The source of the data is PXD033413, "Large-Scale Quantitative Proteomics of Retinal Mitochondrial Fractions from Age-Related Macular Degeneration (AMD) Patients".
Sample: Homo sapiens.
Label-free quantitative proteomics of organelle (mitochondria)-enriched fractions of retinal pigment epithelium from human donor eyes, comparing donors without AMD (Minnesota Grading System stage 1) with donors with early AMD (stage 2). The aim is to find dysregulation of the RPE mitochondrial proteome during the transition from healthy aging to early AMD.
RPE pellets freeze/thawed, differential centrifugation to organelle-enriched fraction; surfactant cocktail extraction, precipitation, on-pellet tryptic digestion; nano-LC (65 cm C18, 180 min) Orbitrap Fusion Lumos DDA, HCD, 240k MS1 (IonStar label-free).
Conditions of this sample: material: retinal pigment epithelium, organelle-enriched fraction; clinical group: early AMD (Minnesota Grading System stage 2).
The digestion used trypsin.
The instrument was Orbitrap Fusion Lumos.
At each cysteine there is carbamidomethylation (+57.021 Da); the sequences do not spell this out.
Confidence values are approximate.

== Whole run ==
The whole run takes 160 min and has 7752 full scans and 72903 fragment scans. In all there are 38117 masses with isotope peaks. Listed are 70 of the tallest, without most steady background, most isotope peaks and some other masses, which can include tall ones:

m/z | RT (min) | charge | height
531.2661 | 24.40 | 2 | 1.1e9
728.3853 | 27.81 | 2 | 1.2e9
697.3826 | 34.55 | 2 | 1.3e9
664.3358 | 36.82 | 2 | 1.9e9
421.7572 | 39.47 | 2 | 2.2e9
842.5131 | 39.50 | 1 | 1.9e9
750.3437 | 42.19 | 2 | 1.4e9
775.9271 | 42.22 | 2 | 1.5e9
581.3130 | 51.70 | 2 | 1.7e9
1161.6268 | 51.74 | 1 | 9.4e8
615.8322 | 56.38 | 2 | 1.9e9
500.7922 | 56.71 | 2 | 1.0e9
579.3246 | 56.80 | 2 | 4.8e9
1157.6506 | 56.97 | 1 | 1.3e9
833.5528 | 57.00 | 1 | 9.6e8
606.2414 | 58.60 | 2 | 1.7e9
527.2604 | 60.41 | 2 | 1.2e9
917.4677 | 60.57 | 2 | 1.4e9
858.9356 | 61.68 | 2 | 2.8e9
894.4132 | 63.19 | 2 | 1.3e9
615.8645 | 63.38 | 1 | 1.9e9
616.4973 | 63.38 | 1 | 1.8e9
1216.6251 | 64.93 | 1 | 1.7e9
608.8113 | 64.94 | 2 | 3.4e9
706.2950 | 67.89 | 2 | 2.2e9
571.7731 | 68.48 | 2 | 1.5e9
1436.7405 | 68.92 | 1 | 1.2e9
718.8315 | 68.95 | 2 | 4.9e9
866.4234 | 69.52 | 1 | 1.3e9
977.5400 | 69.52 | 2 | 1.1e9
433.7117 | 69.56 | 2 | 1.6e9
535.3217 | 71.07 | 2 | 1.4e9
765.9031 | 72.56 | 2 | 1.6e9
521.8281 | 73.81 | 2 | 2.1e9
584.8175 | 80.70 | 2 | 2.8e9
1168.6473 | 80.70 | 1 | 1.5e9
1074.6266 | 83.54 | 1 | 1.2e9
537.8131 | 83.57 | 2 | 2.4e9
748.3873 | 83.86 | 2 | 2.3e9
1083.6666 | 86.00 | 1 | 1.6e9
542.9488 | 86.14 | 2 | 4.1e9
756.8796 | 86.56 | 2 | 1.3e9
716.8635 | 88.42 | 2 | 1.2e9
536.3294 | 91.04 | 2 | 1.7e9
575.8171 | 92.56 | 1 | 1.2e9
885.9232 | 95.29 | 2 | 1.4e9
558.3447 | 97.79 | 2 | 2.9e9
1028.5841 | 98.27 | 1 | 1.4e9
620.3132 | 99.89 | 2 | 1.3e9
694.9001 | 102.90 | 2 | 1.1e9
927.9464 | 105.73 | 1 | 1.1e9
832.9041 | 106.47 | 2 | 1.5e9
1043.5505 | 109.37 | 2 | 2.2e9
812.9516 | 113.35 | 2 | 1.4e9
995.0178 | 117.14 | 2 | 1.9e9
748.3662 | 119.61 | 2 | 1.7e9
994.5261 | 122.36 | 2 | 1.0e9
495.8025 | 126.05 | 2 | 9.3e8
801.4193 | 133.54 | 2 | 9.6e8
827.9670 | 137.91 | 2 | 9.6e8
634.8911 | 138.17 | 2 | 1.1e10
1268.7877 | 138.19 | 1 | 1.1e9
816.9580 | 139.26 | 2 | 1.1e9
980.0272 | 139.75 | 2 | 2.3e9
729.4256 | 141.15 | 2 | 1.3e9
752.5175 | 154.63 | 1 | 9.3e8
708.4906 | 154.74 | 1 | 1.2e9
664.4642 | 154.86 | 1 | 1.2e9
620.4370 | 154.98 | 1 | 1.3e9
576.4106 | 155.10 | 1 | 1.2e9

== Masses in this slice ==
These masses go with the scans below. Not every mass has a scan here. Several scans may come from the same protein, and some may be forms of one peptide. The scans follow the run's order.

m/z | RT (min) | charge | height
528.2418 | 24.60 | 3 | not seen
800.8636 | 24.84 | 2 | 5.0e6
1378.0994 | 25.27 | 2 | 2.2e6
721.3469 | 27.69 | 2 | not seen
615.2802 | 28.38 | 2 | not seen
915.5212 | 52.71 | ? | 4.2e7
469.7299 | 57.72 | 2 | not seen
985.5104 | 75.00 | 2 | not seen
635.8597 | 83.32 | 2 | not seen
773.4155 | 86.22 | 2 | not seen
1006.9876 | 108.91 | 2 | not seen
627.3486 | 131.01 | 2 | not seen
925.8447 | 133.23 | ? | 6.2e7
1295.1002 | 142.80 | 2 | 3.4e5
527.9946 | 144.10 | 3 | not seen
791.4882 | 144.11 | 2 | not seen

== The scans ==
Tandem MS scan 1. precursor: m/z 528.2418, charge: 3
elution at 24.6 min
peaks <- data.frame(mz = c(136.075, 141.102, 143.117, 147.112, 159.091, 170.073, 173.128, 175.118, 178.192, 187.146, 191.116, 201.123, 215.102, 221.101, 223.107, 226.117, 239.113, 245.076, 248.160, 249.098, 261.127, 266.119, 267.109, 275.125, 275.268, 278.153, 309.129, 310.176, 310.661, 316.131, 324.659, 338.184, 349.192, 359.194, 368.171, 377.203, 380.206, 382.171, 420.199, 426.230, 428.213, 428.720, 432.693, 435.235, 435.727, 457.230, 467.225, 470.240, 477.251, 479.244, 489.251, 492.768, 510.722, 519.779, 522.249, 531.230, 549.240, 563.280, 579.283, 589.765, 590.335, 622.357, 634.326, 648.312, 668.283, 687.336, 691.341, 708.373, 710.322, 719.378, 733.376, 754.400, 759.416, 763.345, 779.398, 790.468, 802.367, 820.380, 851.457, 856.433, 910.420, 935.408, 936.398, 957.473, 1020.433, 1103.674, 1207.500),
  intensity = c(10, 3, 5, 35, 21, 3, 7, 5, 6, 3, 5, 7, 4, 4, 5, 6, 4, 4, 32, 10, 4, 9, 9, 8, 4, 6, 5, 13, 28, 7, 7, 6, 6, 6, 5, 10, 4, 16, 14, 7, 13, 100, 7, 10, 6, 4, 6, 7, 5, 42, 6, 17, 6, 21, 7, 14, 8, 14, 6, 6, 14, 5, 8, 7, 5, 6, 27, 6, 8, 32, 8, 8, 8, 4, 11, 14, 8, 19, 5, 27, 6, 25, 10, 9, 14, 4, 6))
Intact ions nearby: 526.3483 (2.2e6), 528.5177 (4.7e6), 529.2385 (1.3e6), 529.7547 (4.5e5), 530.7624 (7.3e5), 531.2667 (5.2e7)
Rank 1: HD(-h2o)GKEVDEGAWETK
How sure: 0.80
Not ruled out: HDGKE(-h2o)VDEGAWETK (confidence 0.05)
Protein: Protein LYRIC (MTDH, Q86UE4)
Assignments (best match): 147.112 is y1, 159.091 is immonium W, 248.160 is y2, 266.119 is b5-H2O(2+), 275.125 is b5(2+), 324.659 is b6(2+), 359.194 is y3-H2O, 377.203 is y3, 382.171 is b7(2+), 420.199 is b4, 510.722 is b10(2+), 531.230 is b5-H2O, 549.240 is b5, 563.280 is y4, 634.326 is y5, 648.312 is b6, 668.283 is b12(2+), 691.341 is y6, 763.345 is b7, 802.367 is y7-H2O, 820.380 is y7, 935.408 is y8, 1020.433 is b10

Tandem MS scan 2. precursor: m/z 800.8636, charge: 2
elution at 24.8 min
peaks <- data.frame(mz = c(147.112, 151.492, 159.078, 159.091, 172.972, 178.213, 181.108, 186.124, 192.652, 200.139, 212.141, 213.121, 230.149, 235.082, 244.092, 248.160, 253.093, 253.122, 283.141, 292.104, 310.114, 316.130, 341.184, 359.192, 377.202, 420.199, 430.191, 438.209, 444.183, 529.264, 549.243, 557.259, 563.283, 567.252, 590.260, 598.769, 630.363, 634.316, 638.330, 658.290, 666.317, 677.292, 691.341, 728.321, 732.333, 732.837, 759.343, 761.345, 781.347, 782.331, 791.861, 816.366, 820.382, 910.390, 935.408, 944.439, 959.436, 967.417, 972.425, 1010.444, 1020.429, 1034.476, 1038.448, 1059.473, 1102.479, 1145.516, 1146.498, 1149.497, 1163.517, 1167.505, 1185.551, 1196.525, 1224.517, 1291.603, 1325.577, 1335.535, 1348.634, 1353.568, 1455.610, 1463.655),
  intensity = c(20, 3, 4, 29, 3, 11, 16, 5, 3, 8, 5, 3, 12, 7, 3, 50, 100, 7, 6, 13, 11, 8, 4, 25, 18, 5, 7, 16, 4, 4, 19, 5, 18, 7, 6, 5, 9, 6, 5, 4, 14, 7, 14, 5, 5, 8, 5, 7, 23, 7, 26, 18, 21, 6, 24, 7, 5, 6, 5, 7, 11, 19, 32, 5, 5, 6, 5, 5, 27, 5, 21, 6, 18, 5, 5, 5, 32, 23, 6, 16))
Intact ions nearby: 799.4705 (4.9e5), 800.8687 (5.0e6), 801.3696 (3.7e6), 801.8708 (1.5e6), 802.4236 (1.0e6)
Rank 1: HDGKEVDEGAWETK
How sure: 0.99
Not ruled out: n/a
Protein: Protein LYRIC (MTDH, Q86UE4)
Assignments: 147.112 is y1, 159.091 is immonium W, 186.124 is int GK, 230.149 is y2-H2O, 235.082 is b2-H2O, 248.160 is y2, 253.093 is b2, 292.104 is b3-H2O, 310.114 is b3, 316.130 is int WE, 359.192 is y3-H2O, 377.202 is y3, 420.199 is b4-H2O, 430.191 is int DGKE, 438.209 is b4, 549.243 is b5-H2O, 563.283 is y4, 567.252 is b5, 634.316 is y5, 666.317 is b6, 677.292 is b12(2+), 691.341 is y6, 732.333 is y13(2+), 732.837 is y13(2+) 13C, 781.347 is b7, 791.861 is p-H2O(2+), 820.382 is y7, 910.390 is b8, 935.408 is y8, 967.417 is b9, 1020.429 is b10-H2O, 1034.476 is y9, 1038.448 is b10, 1145.516 is y10-H2O, 1146.498 is y10-NH3, 1163.517 is y10, 1196.525 is a11, 1224.517 is b11, 1291.603 is y11, 1325.577 is a12, 1348.634 is y12, 1353.568 is b12, 1463.655 is y13

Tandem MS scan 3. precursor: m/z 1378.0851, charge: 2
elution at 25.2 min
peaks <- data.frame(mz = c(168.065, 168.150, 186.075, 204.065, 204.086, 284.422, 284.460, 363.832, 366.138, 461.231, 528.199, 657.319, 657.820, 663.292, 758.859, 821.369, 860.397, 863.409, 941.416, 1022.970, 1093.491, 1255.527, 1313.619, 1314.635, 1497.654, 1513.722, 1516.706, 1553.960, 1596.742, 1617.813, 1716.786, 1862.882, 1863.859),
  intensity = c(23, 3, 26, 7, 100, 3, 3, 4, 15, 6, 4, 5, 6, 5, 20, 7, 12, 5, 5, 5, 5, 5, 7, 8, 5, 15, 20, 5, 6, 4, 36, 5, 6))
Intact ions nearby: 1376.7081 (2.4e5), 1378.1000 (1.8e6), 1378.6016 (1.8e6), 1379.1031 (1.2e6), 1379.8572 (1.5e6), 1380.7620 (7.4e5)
Rank 1: AEPPLNASASDQGEK with an N-glycan of about 1241 Da, composition not settled
How sure: 0.90
Not ruled out: n/a
Protein: Hypoxia up-regulated protein 1 (HYOU1, Q9Y4L1)
Assignments: 168.065 is HexNAc-2H2O oxonium, 186.075 is HexNAc-H2O oxonium, 204.086 is HexNAc oxonium, 366.138 is HexHexNAc oxonium, 461.231 is y4, 528.199 is Hex2HexNAc oxonium, 657.319 is y13(2+), 657.820 is y13(2+) 13C, 663.292 is y6, 821.369 is y8, 1313.619 is y13, 1513.722 is Y0, 1716.786 is Y1, 1862.882 is Y1+Fuc

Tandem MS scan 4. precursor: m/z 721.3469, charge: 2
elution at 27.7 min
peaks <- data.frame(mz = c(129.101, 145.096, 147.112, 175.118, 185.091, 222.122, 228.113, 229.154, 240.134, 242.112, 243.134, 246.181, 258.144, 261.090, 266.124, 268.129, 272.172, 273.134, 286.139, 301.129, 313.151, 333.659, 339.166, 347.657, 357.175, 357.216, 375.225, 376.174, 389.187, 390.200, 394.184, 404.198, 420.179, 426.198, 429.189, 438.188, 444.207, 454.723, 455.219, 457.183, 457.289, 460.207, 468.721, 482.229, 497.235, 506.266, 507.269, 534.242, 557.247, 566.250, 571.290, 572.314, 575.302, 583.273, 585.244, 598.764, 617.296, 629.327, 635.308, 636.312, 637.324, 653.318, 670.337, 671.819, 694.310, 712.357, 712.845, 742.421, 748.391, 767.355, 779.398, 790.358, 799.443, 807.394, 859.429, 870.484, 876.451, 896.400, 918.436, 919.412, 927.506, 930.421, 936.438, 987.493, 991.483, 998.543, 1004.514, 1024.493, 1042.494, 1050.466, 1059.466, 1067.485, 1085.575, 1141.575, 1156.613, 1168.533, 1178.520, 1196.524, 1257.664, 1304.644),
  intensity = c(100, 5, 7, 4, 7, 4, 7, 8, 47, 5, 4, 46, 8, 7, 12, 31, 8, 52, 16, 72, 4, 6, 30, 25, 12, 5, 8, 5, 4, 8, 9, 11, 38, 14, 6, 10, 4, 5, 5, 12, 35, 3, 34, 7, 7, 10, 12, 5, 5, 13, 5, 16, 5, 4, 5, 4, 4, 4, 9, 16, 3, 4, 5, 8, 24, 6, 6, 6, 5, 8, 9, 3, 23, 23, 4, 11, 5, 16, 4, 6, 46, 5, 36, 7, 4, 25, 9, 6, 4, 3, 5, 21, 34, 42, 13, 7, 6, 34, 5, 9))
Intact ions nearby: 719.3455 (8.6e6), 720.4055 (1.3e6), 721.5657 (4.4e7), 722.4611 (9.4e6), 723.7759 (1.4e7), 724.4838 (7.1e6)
Rank 1: HYHQQIEMEKV
How sure: 0.99
Not ruled out: n/a
Protein: Sushi domain-containing protein 5 (SUSD5, O60279)
Assignments: 229.154 is y2-NH3, 240.134 is int EK-H2O, 243.134 is int IE, 246.181 is y2, 258.144 is int EK, 261.090 is int EM, 266.124 is int HQ, 273.134 is a2, 301.129 is b2, 347.657 is b5(2+), 357.216 is y3-H2O, 375.225 is y3, 389.187 is int MEK, 394.184 is int HQQ, 404.198 is b6(2+), 420.179 is b3-H2O, 429.189 is int YHQ, 438.188 is b3, 460.207 is b7-NH3(2+), 468.721 is b7(2+), 506.266 is y4, 507.269 is int HQQI, 534.242 is b8(2+), 557.247 is int YHQQ, 566.250 is b4, 571.290 is y9(2+), 598.764 is b9(2+), 617.296 is y5-H2O, 635.308 is y5, 694.310 is b5, 712.357 is p-H2O(2+), 712.845 is p-NH3(2+), 748.391 is y6, 779.398 is a6, 790.358 is b6-NH3, 807.394 is b6, 859.429 is y7-NH3, 876.451 is y7, 918.436 is b7-H2O, 919.412 is b7-NH3, 936.438 is b7, 987.493 is y8-NH3, 1004.514 is y8, 1050.466 is b8-NH3, 1067.485 is b8, 1141.575 is y9, 1168.533 is a9, 1178.520 is b9-H2O, 1196.524 is b9, 1304.644 is y10

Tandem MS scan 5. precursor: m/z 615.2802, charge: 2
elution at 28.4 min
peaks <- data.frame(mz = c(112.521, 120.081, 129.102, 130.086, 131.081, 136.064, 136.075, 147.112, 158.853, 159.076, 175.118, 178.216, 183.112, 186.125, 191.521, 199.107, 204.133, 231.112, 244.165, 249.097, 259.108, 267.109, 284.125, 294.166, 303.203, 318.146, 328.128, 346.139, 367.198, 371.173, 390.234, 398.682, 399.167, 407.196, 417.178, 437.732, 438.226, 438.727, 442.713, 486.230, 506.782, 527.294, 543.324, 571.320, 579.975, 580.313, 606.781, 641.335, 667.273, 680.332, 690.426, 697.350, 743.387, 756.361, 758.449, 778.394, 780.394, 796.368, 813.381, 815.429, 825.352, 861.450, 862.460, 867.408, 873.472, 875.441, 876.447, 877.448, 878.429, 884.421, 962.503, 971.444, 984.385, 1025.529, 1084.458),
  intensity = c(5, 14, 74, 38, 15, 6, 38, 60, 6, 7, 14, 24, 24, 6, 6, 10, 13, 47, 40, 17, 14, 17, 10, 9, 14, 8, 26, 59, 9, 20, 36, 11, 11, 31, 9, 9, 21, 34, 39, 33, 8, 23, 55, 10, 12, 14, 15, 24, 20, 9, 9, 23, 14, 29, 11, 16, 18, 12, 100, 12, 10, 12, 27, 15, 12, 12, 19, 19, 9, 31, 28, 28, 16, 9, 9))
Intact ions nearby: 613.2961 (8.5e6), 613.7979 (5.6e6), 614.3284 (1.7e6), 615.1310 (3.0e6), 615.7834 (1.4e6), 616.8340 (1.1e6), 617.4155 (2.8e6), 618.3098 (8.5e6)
Rank 1: (pyro)-QFSAGDNHSGVK
How sure: 0.99
Not ruled out: n/a
Protein: Sushi domain-containing protein 5 (SUSD5, O60279)
Assignments: 120.081 is immonium F, 129.102 is y1-H2O, 130.086 is y1-NH3, 131.081 is int SA-CO, 147.112 is y1, 159.076 is int SA, 231.112 is a2, 259.108 is b2, 303.203 is y3, 318.146 is a3, 328.128 is b3-H2O, 346.139 is b3, 390.234 is y4, 398.682 is y8-NH3(2+), 399.167 is b4-H2O, 407.196 is y8(2+), 417.178 is b4, 442.713 is y9(2+), 486.230 is y10(2+), 527.294 is y5, 641.335 is y6, 756.361 is y7, 796.368 is y8-NH3, 813.381 is y8, 884.421 is y9, 971.444 is y10, 984.385 is b10

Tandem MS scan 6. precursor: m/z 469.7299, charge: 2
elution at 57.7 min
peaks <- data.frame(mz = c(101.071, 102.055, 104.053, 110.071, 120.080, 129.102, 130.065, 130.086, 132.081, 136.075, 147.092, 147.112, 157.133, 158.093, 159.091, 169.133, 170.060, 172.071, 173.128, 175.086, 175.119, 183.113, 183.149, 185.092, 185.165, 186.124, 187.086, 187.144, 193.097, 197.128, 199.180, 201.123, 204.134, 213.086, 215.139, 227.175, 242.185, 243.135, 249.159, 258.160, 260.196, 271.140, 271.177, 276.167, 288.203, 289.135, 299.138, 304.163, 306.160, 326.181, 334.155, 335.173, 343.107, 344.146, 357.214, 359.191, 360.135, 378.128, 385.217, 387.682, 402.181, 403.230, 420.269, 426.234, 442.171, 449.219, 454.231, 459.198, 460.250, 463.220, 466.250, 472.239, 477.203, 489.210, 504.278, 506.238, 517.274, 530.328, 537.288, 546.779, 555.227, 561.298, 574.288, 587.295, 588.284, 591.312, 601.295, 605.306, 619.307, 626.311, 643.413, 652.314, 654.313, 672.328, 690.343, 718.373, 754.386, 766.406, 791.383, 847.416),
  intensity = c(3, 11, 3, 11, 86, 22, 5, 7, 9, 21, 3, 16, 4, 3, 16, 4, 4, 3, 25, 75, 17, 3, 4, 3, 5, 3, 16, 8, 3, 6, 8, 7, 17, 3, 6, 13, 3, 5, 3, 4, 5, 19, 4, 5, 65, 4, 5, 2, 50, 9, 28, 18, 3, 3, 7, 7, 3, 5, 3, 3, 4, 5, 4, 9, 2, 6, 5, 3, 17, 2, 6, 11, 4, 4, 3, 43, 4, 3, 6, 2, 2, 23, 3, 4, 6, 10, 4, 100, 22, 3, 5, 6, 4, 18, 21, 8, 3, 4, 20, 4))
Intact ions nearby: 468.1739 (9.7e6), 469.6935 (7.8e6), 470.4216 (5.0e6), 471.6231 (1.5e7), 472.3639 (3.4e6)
Rank 1: FWVGNMGK
How sure: 0.99
Not ruled out: n/a
Protein: Peroxisomal acyl-coenzyme A oxidase 3 (ACOX3, O15254)
Assignments: 104.053 is immonium M, 120.080 is immonium F, 129.102 is y1-H2O, 130.086 is y1-NH3, 147.112 is y1, 159.091 is immonium W, 186.124 is y2-H2O, 204.134 is y2, 271.140 is int VGN, 306.160 is a2, 334.155 is b2, 335.173 is y3, 360.135 is int GNMG, 387.682 is y7-NH3(2+), 402.181 is int VGNM, 449.219 is y4, 489.210 is y5-NH3, 506.238 is y5, 588.284 is y6-NH3, 605.306 is y6, 791.383 is y7
Probably co-isolated: KLDDFVETGDIR, 3+, precursor 469.91. Ions: 175.119 is y1, 242.185 is b2, 288.203 is y2, 357.214 is b3, 403.230 is y3, 460.250 is y4, 472.239 is b4, 561.298 is y5, 619.307 is b5, 690.343 is y6, 718.373 is b6, 847.416 is b7

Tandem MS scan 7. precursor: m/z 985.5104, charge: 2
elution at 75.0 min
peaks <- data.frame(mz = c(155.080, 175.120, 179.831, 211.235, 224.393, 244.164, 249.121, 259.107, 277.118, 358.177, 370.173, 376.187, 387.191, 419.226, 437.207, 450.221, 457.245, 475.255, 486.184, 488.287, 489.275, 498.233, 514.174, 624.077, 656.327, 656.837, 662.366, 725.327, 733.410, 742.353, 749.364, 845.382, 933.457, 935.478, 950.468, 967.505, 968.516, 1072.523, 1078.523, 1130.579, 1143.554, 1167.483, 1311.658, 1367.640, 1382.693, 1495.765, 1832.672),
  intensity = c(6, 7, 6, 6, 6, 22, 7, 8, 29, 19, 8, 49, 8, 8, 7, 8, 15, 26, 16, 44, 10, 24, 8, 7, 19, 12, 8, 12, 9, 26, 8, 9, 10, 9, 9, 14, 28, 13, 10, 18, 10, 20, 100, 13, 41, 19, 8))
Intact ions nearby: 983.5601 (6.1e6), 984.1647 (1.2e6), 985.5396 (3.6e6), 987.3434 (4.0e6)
Rank 1: EFVVIAPAAHSDAVLSESK
How sure: 0.99
Not ruled out: n/a
Protein: Rab3 GTPase-activating protein catalytic subunit (RAB3GAP1, Q15042)
Assignments: 249.121 is a2, 259.107 is b2-H2O, 277.118 is b2, 358.177 is b3-H2O, 376.187 is b3, 450.221 is y4, 457.245 is b4-H2O, 475.255 is b4, 656.327 is y13(2+), 662.366 is y6, 733.410 is y7, 935.478 is y9, 1072.523 is y10, 1143.554 is y11, 1311.658 is y13, 1382.693 is y14, 1495.765 is y15

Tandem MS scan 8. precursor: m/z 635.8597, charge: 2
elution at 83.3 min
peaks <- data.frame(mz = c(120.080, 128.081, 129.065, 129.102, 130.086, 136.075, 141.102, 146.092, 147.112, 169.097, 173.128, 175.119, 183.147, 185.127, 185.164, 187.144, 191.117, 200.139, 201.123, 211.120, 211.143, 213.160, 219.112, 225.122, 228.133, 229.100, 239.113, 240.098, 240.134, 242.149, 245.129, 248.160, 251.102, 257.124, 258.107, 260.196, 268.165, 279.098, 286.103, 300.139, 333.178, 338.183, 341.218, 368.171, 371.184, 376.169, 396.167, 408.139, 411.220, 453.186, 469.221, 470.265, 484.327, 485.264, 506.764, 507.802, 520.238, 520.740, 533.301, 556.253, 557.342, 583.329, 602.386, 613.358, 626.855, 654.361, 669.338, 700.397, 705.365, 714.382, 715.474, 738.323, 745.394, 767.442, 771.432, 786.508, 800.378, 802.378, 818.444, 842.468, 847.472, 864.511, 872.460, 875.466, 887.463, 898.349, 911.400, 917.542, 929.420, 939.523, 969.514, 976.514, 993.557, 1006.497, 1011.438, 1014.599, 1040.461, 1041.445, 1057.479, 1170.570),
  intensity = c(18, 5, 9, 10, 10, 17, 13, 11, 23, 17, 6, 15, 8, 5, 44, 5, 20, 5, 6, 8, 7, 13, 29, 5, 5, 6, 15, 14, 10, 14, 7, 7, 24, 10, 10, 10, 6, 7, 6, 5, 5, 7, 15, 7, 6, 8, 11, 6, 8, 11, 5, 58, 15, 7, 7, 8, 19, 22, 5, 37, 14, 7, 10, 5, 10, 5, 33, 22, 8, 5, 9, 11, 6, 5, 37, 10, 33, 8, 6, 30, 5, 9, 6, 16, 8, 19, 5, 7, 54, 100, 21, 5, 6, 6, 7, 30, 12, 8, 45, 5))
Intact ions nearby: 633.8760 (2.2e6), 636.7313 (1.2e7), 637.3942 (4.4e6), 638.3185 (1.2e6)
Rank 1: QQPMALAVALTK
How sure: 0.99
Not ruled out: n/a
Protein: Lysosomal alpha-glucosidase (GAA, P10253)
Assignments: 129.102 is y1-H2O, 130.086 is y1-NH3, 147.112 is y1, 239.113 is b2-H2O, 240.098 is b2-NH3, 248.160 is y2, 257.124 is b2, 507.802 is y10(2+), 556.253 is b5, 602.386 is y6, 626.855 is p-H2O(2+), 669.338 is b6, 715.474 is y7, 786.508 is y8, 917.542 is y9, 1014.599 is y10
Probably co-isolated: VLQEMLSMYR, 2+, precursor 635.32. Ions: 175.119 is y1, 213.160 is b2, 338.183 is y2, 341.218 is b3, 469.221 is y3, 714.382 is b6, 800.378 is y6, 929.420 is y7, 1057.479 is y8

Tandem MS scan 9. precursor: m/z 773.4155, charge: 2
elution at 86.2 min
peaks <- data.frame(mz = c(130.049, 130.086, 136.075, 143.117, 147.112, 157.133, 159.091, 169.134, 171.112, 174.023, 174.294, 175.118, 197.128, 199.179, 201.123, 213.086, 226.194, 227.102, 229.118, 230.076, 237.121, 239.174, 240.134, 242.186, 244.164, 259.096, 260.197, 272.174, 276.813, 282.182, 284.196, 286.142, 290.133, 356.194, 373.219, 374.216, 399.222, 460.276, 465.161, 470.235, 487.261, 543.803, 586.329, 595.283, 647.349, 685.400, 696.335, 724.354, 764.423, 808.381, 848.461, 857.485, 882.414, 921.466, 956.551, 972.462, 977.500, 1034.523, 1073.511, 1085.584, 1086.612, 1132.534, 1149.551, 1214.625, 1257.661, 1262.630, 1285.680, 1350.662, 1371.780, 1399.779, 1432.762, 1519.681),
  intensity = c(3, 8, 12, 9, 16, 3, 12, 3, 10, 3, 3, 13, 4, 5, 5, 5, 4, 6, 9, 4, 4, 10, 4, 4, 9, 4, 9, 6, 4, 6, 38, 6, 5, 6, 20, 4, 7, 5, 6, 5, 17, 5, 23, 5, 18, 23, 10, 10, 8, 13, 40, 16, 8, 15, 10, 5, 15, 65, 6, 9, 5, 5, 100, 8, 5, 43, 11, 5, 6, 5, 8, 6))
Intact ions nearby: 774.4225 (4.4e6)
Rank 1: IGIIDGEYVVNPTR
How sure: 0.99
Not ruled out: n/a
Protein: Polyribonucleotide nucleotidyltransferase 1, mitochondrial (PNPT1, Q8TCS8)
Assignments: 136.075 is immonium Y, 143.117 is a2, 171.112 is b2, 175.118 is y1, 201.123 is int ID-CO, 229.118 is int ID, 284.196 is b3, 356.194 is y3-NH3, 373.219 is y3, 399.222 is int GIID, 465.161 is int DGEY, 470.235 is y4-NH3, 487.261 is y4, 586.329 is y5, 685.400 is y6, 848.461 is y7, 977.500 is y8, 1034.523 is y9, 1132.534 is y10-NH3, 1149.551 is y10, 1262.630 is y11
Probably co-isolated: RVEYVPLVEEALK, 2+, precursor 772.94. Ions: 147.112 is y1, 260.197 is y2, 460.276 is y4, 647.349 is b5, 857.485 is b7, 956.551 is b8, 1285.680 is b11

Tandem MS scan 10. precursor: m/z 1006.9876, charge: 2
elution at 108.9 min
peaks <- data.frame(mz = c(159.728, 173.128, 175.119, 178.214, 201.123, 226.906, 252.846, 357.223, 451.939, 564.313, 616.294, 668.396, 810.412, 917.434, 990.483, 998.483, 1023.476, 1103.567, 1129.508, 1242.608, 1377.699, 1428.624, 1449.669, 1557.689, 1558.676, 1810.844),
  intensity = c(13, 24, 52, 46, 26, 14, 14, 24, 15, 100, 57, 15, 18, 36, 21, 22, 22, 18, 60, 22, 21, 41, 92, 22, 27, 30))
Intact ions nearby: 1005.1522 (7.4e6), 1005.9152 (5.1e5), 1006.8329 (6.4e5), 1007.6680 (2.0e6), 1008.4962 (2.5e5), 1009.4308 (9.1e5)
Rank 1: VTRVEFEELCADLFER
How sure: 0.99
Not ruled out: n/a
Protein: Hypoxia up-regulated protein 1 (HYOU1, Q9Y4L1)
Assignments: 173.128 is a2, 175.119 is y1, 201.123 is b2, 357.223 is b3, 564.313 is y4, 990.483 is b8, 998.483 is p-NH3(2+), 1023.476 is y8, 1103.567 is b9, 1428.624 is y11, 1449.669 is b12, 1557.689 is y12

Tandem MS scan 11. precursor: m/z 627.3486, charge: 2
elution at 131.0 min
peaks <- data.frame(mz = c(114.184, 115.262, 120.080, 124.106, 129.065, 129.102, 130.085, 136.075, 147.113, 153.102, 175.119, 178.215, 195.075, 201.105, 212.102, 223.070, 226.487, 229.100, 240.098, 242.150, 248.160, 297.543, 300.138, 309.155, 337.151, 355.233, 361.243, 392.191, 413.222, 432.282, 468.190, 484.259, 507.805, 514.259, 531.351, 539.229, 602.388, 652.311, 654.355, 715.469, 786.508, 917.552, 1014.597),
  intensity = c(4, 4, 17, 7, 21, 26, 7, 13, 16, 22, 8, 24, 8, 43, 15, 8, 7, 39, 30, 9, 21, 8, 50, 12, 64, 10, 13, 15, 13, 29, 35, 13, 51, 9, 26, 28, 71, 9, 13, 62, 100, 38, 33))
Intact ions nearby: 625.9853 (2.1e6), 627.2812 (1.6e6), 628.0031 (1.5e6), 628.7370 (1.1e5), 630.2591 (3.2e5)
Relative to scan 8, this peptide measures about 17.02 Da lighter. Shared peaks include that scan's y1, y2, y6, y7, y8, y9, y10 and y10(2+). Moved by the same mass: scan 8's b2 to 240.098, b5 to 539.229, b6 to 652.311.
Rank 1: (pyro)-QQPMALAVALTK
How sure: 0.99
Not ruled out: n/a
Protein: Lysosomal alpha-glucosidase (GAA, P10253)
Assignments: 129.102 is y1-H2O, 130.085 is y1-NH3, 147.113 is y1, 201.105 is int PM-CO, 212.102 is a2, 223.070 is b2-NH3, 229.100 is int PM, 240.098 is b2, 242.150 is int AVA, 248.160 is y2, 300.138 is int PMA, 309.155 is a3, 337.151 is b3, 355.233 is int ALAV, 361.243 is y3, 413.222 is int PMAL, 432.282 is y4, 468.190 is b4, 484.259 is int PMALA, 507.805 is y10(2+), 531.351 is y5, 539.229 is b5, 602.388 is y6, 652.311 is b6, 715.469 is y7, 786.508 is y8, 917.552 is y9, 1014.597 is y10

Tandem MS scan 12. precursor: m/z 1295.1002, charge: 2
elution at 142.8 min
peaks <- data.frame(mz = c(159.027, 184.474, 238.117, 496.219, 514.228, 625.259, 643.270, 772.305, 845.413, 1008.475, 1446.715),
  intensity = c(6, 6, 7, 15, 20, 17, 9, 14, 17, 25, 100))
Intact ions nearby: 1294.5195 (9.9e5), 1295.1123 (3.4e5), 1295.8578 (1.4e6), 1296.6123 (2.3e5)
Rank 1: (pyro)-QFGPTEEEEIPVLEYPMQQWR
How sure: 0.90
Not ruled out: n/a
Protein: Peroxisomal acyl-coenzyme A oxidase 3 (ACOX3, O15254)
Assignments: 496.219 is b5-H2O, 514.228 is b5, 625.259 is b6-H2O, 643.270 is b6, 772.305 is b7, 845.413 is y6, 1008.475 is y7, 1446.715 is y11

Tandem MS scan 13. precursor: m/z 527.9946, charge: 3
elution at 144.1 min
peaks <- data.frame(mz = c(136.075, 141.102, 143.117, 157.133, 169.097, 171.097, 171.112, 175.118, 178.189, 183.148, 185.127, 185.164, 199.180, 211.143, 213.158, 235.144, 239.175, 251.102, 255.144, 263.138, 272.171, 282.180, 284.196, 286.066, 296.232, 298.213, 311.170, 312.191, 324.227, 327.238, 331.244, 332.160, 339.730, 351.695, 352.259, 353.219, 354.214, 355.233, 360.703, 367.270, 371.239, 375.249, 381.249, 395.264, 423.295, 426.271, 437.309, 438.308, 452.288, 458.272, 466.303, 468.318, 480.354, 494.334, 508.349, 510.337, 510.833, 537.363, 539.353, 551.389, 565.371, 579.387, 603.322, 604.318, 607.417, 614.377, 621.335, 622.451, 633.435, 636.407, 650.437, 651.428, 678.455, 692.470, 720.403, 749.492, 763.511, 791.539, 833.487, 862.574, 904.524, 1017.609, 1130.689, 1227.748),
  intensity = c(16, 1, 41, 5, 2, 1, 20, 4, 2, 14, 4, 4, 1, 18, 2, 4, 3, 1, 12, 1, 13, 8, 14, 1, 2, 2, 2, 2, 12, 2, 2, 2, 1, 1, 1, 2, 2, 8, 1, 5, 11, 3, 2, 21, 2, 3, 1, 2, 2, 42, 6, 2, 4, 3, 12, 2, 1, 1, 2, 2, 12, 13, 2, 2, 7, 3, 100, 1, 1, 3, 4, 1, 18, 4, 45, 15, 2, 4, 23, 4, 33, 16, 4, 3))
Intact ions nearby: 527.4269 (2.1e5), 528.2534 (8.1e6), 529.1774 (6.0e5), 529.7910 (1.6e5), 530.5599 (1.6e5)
Rank 1: AVLAPLIALVYSVPR
How sure: 0.99
Not ruled out: n/a
Protein: Thioredoxin-related transmembrane protein 2 (TMX2, Q9Y320)
Assignments: 136.075 is immonium Y, 141.102 is int AP-CO, 143.117 is a2, 157.133 is int LA-CO, 169.097 is int AP, 171.112 is b2, 175.118 is y1, 183.148 is int PL-CO, 185.127 is int LA, 185.164 is int VL-CO, 211.143 is int PL, 213.158 is int VL, 235.144 is int VY-CO, 251.102 is int YS, 255.144 is y2-NH3, 263.138 is int VY, 272.171 is y2, 282.180 is int LAP, 284.196 is b3, 298.213 is int LIA, 311.170 is y5(2+), 324.227 is int PLI, 327.238 is a4, 354.214 is y3-NH3, 355.233 is b4, 360.703 is y6(2+), 371.239 is y3, 381.249 is int VLAP, 395.264 is int LAPL, 452.288 is b5, 458.272 is y4, 508.349 is int PLIAL, 565.371 is b6, 603.322 is y5-H2O, 607.417 is int PLIALV, 614.377 is y11(2+), 621.335 is y5, 678.455 is b7, 720.403 is y6, 749.492 is b8, 833.487 is y7, 862.574 is b9, 904.524 is y8, 1017.609 is y9, 1130.689 is y10, 1227.748 is y11

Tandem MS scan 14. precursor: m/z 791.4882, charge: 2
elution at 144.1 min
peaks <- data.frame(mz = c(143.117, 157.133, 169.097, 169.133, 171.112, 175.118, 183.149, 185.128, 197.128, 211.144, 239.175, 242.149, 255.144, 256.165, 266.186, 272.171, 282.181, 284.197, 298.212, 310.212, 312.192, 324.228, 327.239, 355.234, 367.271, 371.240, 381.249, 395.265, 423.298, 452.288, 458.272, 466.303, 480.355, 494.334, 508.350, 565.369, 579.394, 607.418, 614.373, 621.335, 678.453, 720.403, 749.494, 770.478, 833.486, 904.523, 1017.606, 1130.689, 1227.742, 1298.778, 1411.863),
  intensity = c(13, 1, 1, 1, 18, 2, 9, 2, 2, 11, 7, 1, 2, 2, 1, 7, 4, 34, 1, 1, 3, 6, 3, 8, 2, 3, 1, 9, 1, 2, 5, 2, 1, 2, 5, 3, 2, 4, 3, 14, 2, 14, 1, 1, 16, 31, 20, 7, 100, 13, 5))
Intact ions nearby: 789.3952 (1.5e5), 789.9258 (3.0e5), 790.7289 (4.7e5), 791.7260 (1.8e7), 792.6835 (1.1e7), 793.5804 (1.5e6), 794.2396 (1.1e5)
Same neutral mass as scan 13, in a different charge state and at about the same time. Recurring here: scan 13's y5, y6, y7, y8, y9, y10, y11 and y11(2+).
Rank 1: AVLAPLIALVYSVPR
How sure: 0.99
Not ruled out: n/a
Protein: Thioredoxin-related transmembrane protein 2 (TMX2, Q9Y320)
Assignments: 143.117 is a2, 157.133 is int LA-CO, 169.097 is int AP, 169.133 is int VP-CO, 171.112 is b2, 175.118 is y1, 183.149 is int PL-CO, 185.128 is int LA, 197.128 is int VP, 211.144 is int PL, 255.144 is y2-NH3, 266.186 is b3-H2O, 272.171 is y2, 282.181 is int LAP, 284.197 is b3, 298.212 is int LIA, 324.228 is int PLI, 327.239 is a4, 355.234 is b4, 371.240 is y3, 381.249 is int VLAP, 395.265 is int LAPL, 452.288 is b5, 458.272 is y4, 508.350 is int PLIAL, 565.369 is b6, 607.418 is int PLIALV, 614.373 is y11(2+), 621.335 is y5, 678.453 is b7, 720.403 is y6, 749.494 is b8, 833.486 is y7, 904.523 is y8, 1017.606 is y9, 1130.689 is y10, 1227.742 is y11, 1298.778 is y12, 1411.863 is y13

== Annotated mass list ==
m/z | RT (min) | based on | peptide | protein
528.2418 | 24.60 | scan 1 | HD(-h2o)GKEVDEGAWETK (site uncertain) | MTDH
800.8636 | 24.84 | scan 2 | HDGKEVDEGAWETK | MTDH
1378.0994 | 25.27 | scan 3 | AEPPLNASASDQGEK carrying about 1241 Da of N-glycan of unsettled composition | HYOU1
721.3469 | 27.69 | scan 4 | HYHQQIEMEKV | SUSD5
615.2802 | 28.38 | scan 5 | (pyro)-QFSAGDNHSGVK | SUSD5
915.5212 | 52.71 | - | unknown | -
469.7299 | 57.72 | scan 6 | FWVGNMGK | ACOX3
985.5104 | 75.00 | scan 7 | EFVVIAPAAHSDAVLSESK | RAB3GAP1
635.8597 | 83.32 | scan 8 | QQPMALAVALTK | GAA
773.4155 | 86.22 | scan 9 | IGIIDGEYVVNPTR | PNPT1
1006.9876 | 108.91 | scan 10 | VTRVEFEELCADLFER | HYOU1
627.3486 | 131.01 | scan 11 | (pyro)-QQPMALAVALTK | GAA
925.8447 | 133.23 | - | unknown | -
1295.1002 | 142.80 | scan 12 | (pyro)-QFGPTEEEEIPVLEYPMQQWR | ACOX3
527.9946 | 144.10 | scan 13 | AVLAPLIALVYSVPR | TMX2
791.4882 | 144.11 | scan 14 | AVLAPLIALVYSVPR | TMX2

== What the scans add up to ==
- Scans 3 and 10: 2 peptides of Hypoxia up-regulated protein 1 (HYOU1, Q9Y4L1). These scans cover residues 343-358 and 926-940 of its 999 residues.
- Scans 4 and 5: 2 peptides of Sushi domain-containing protein 5 (SUSD5, O60279). These scans cover residues 317-328 and 619-629 of its 629 residues.
- Scans 6 and 12: 2 peptides of Peroxisomal acyl-coenzyme A oxidase 3 (ACOX3, O15254). These scans cover residues 195-202 and 335-355 of its 700 residues.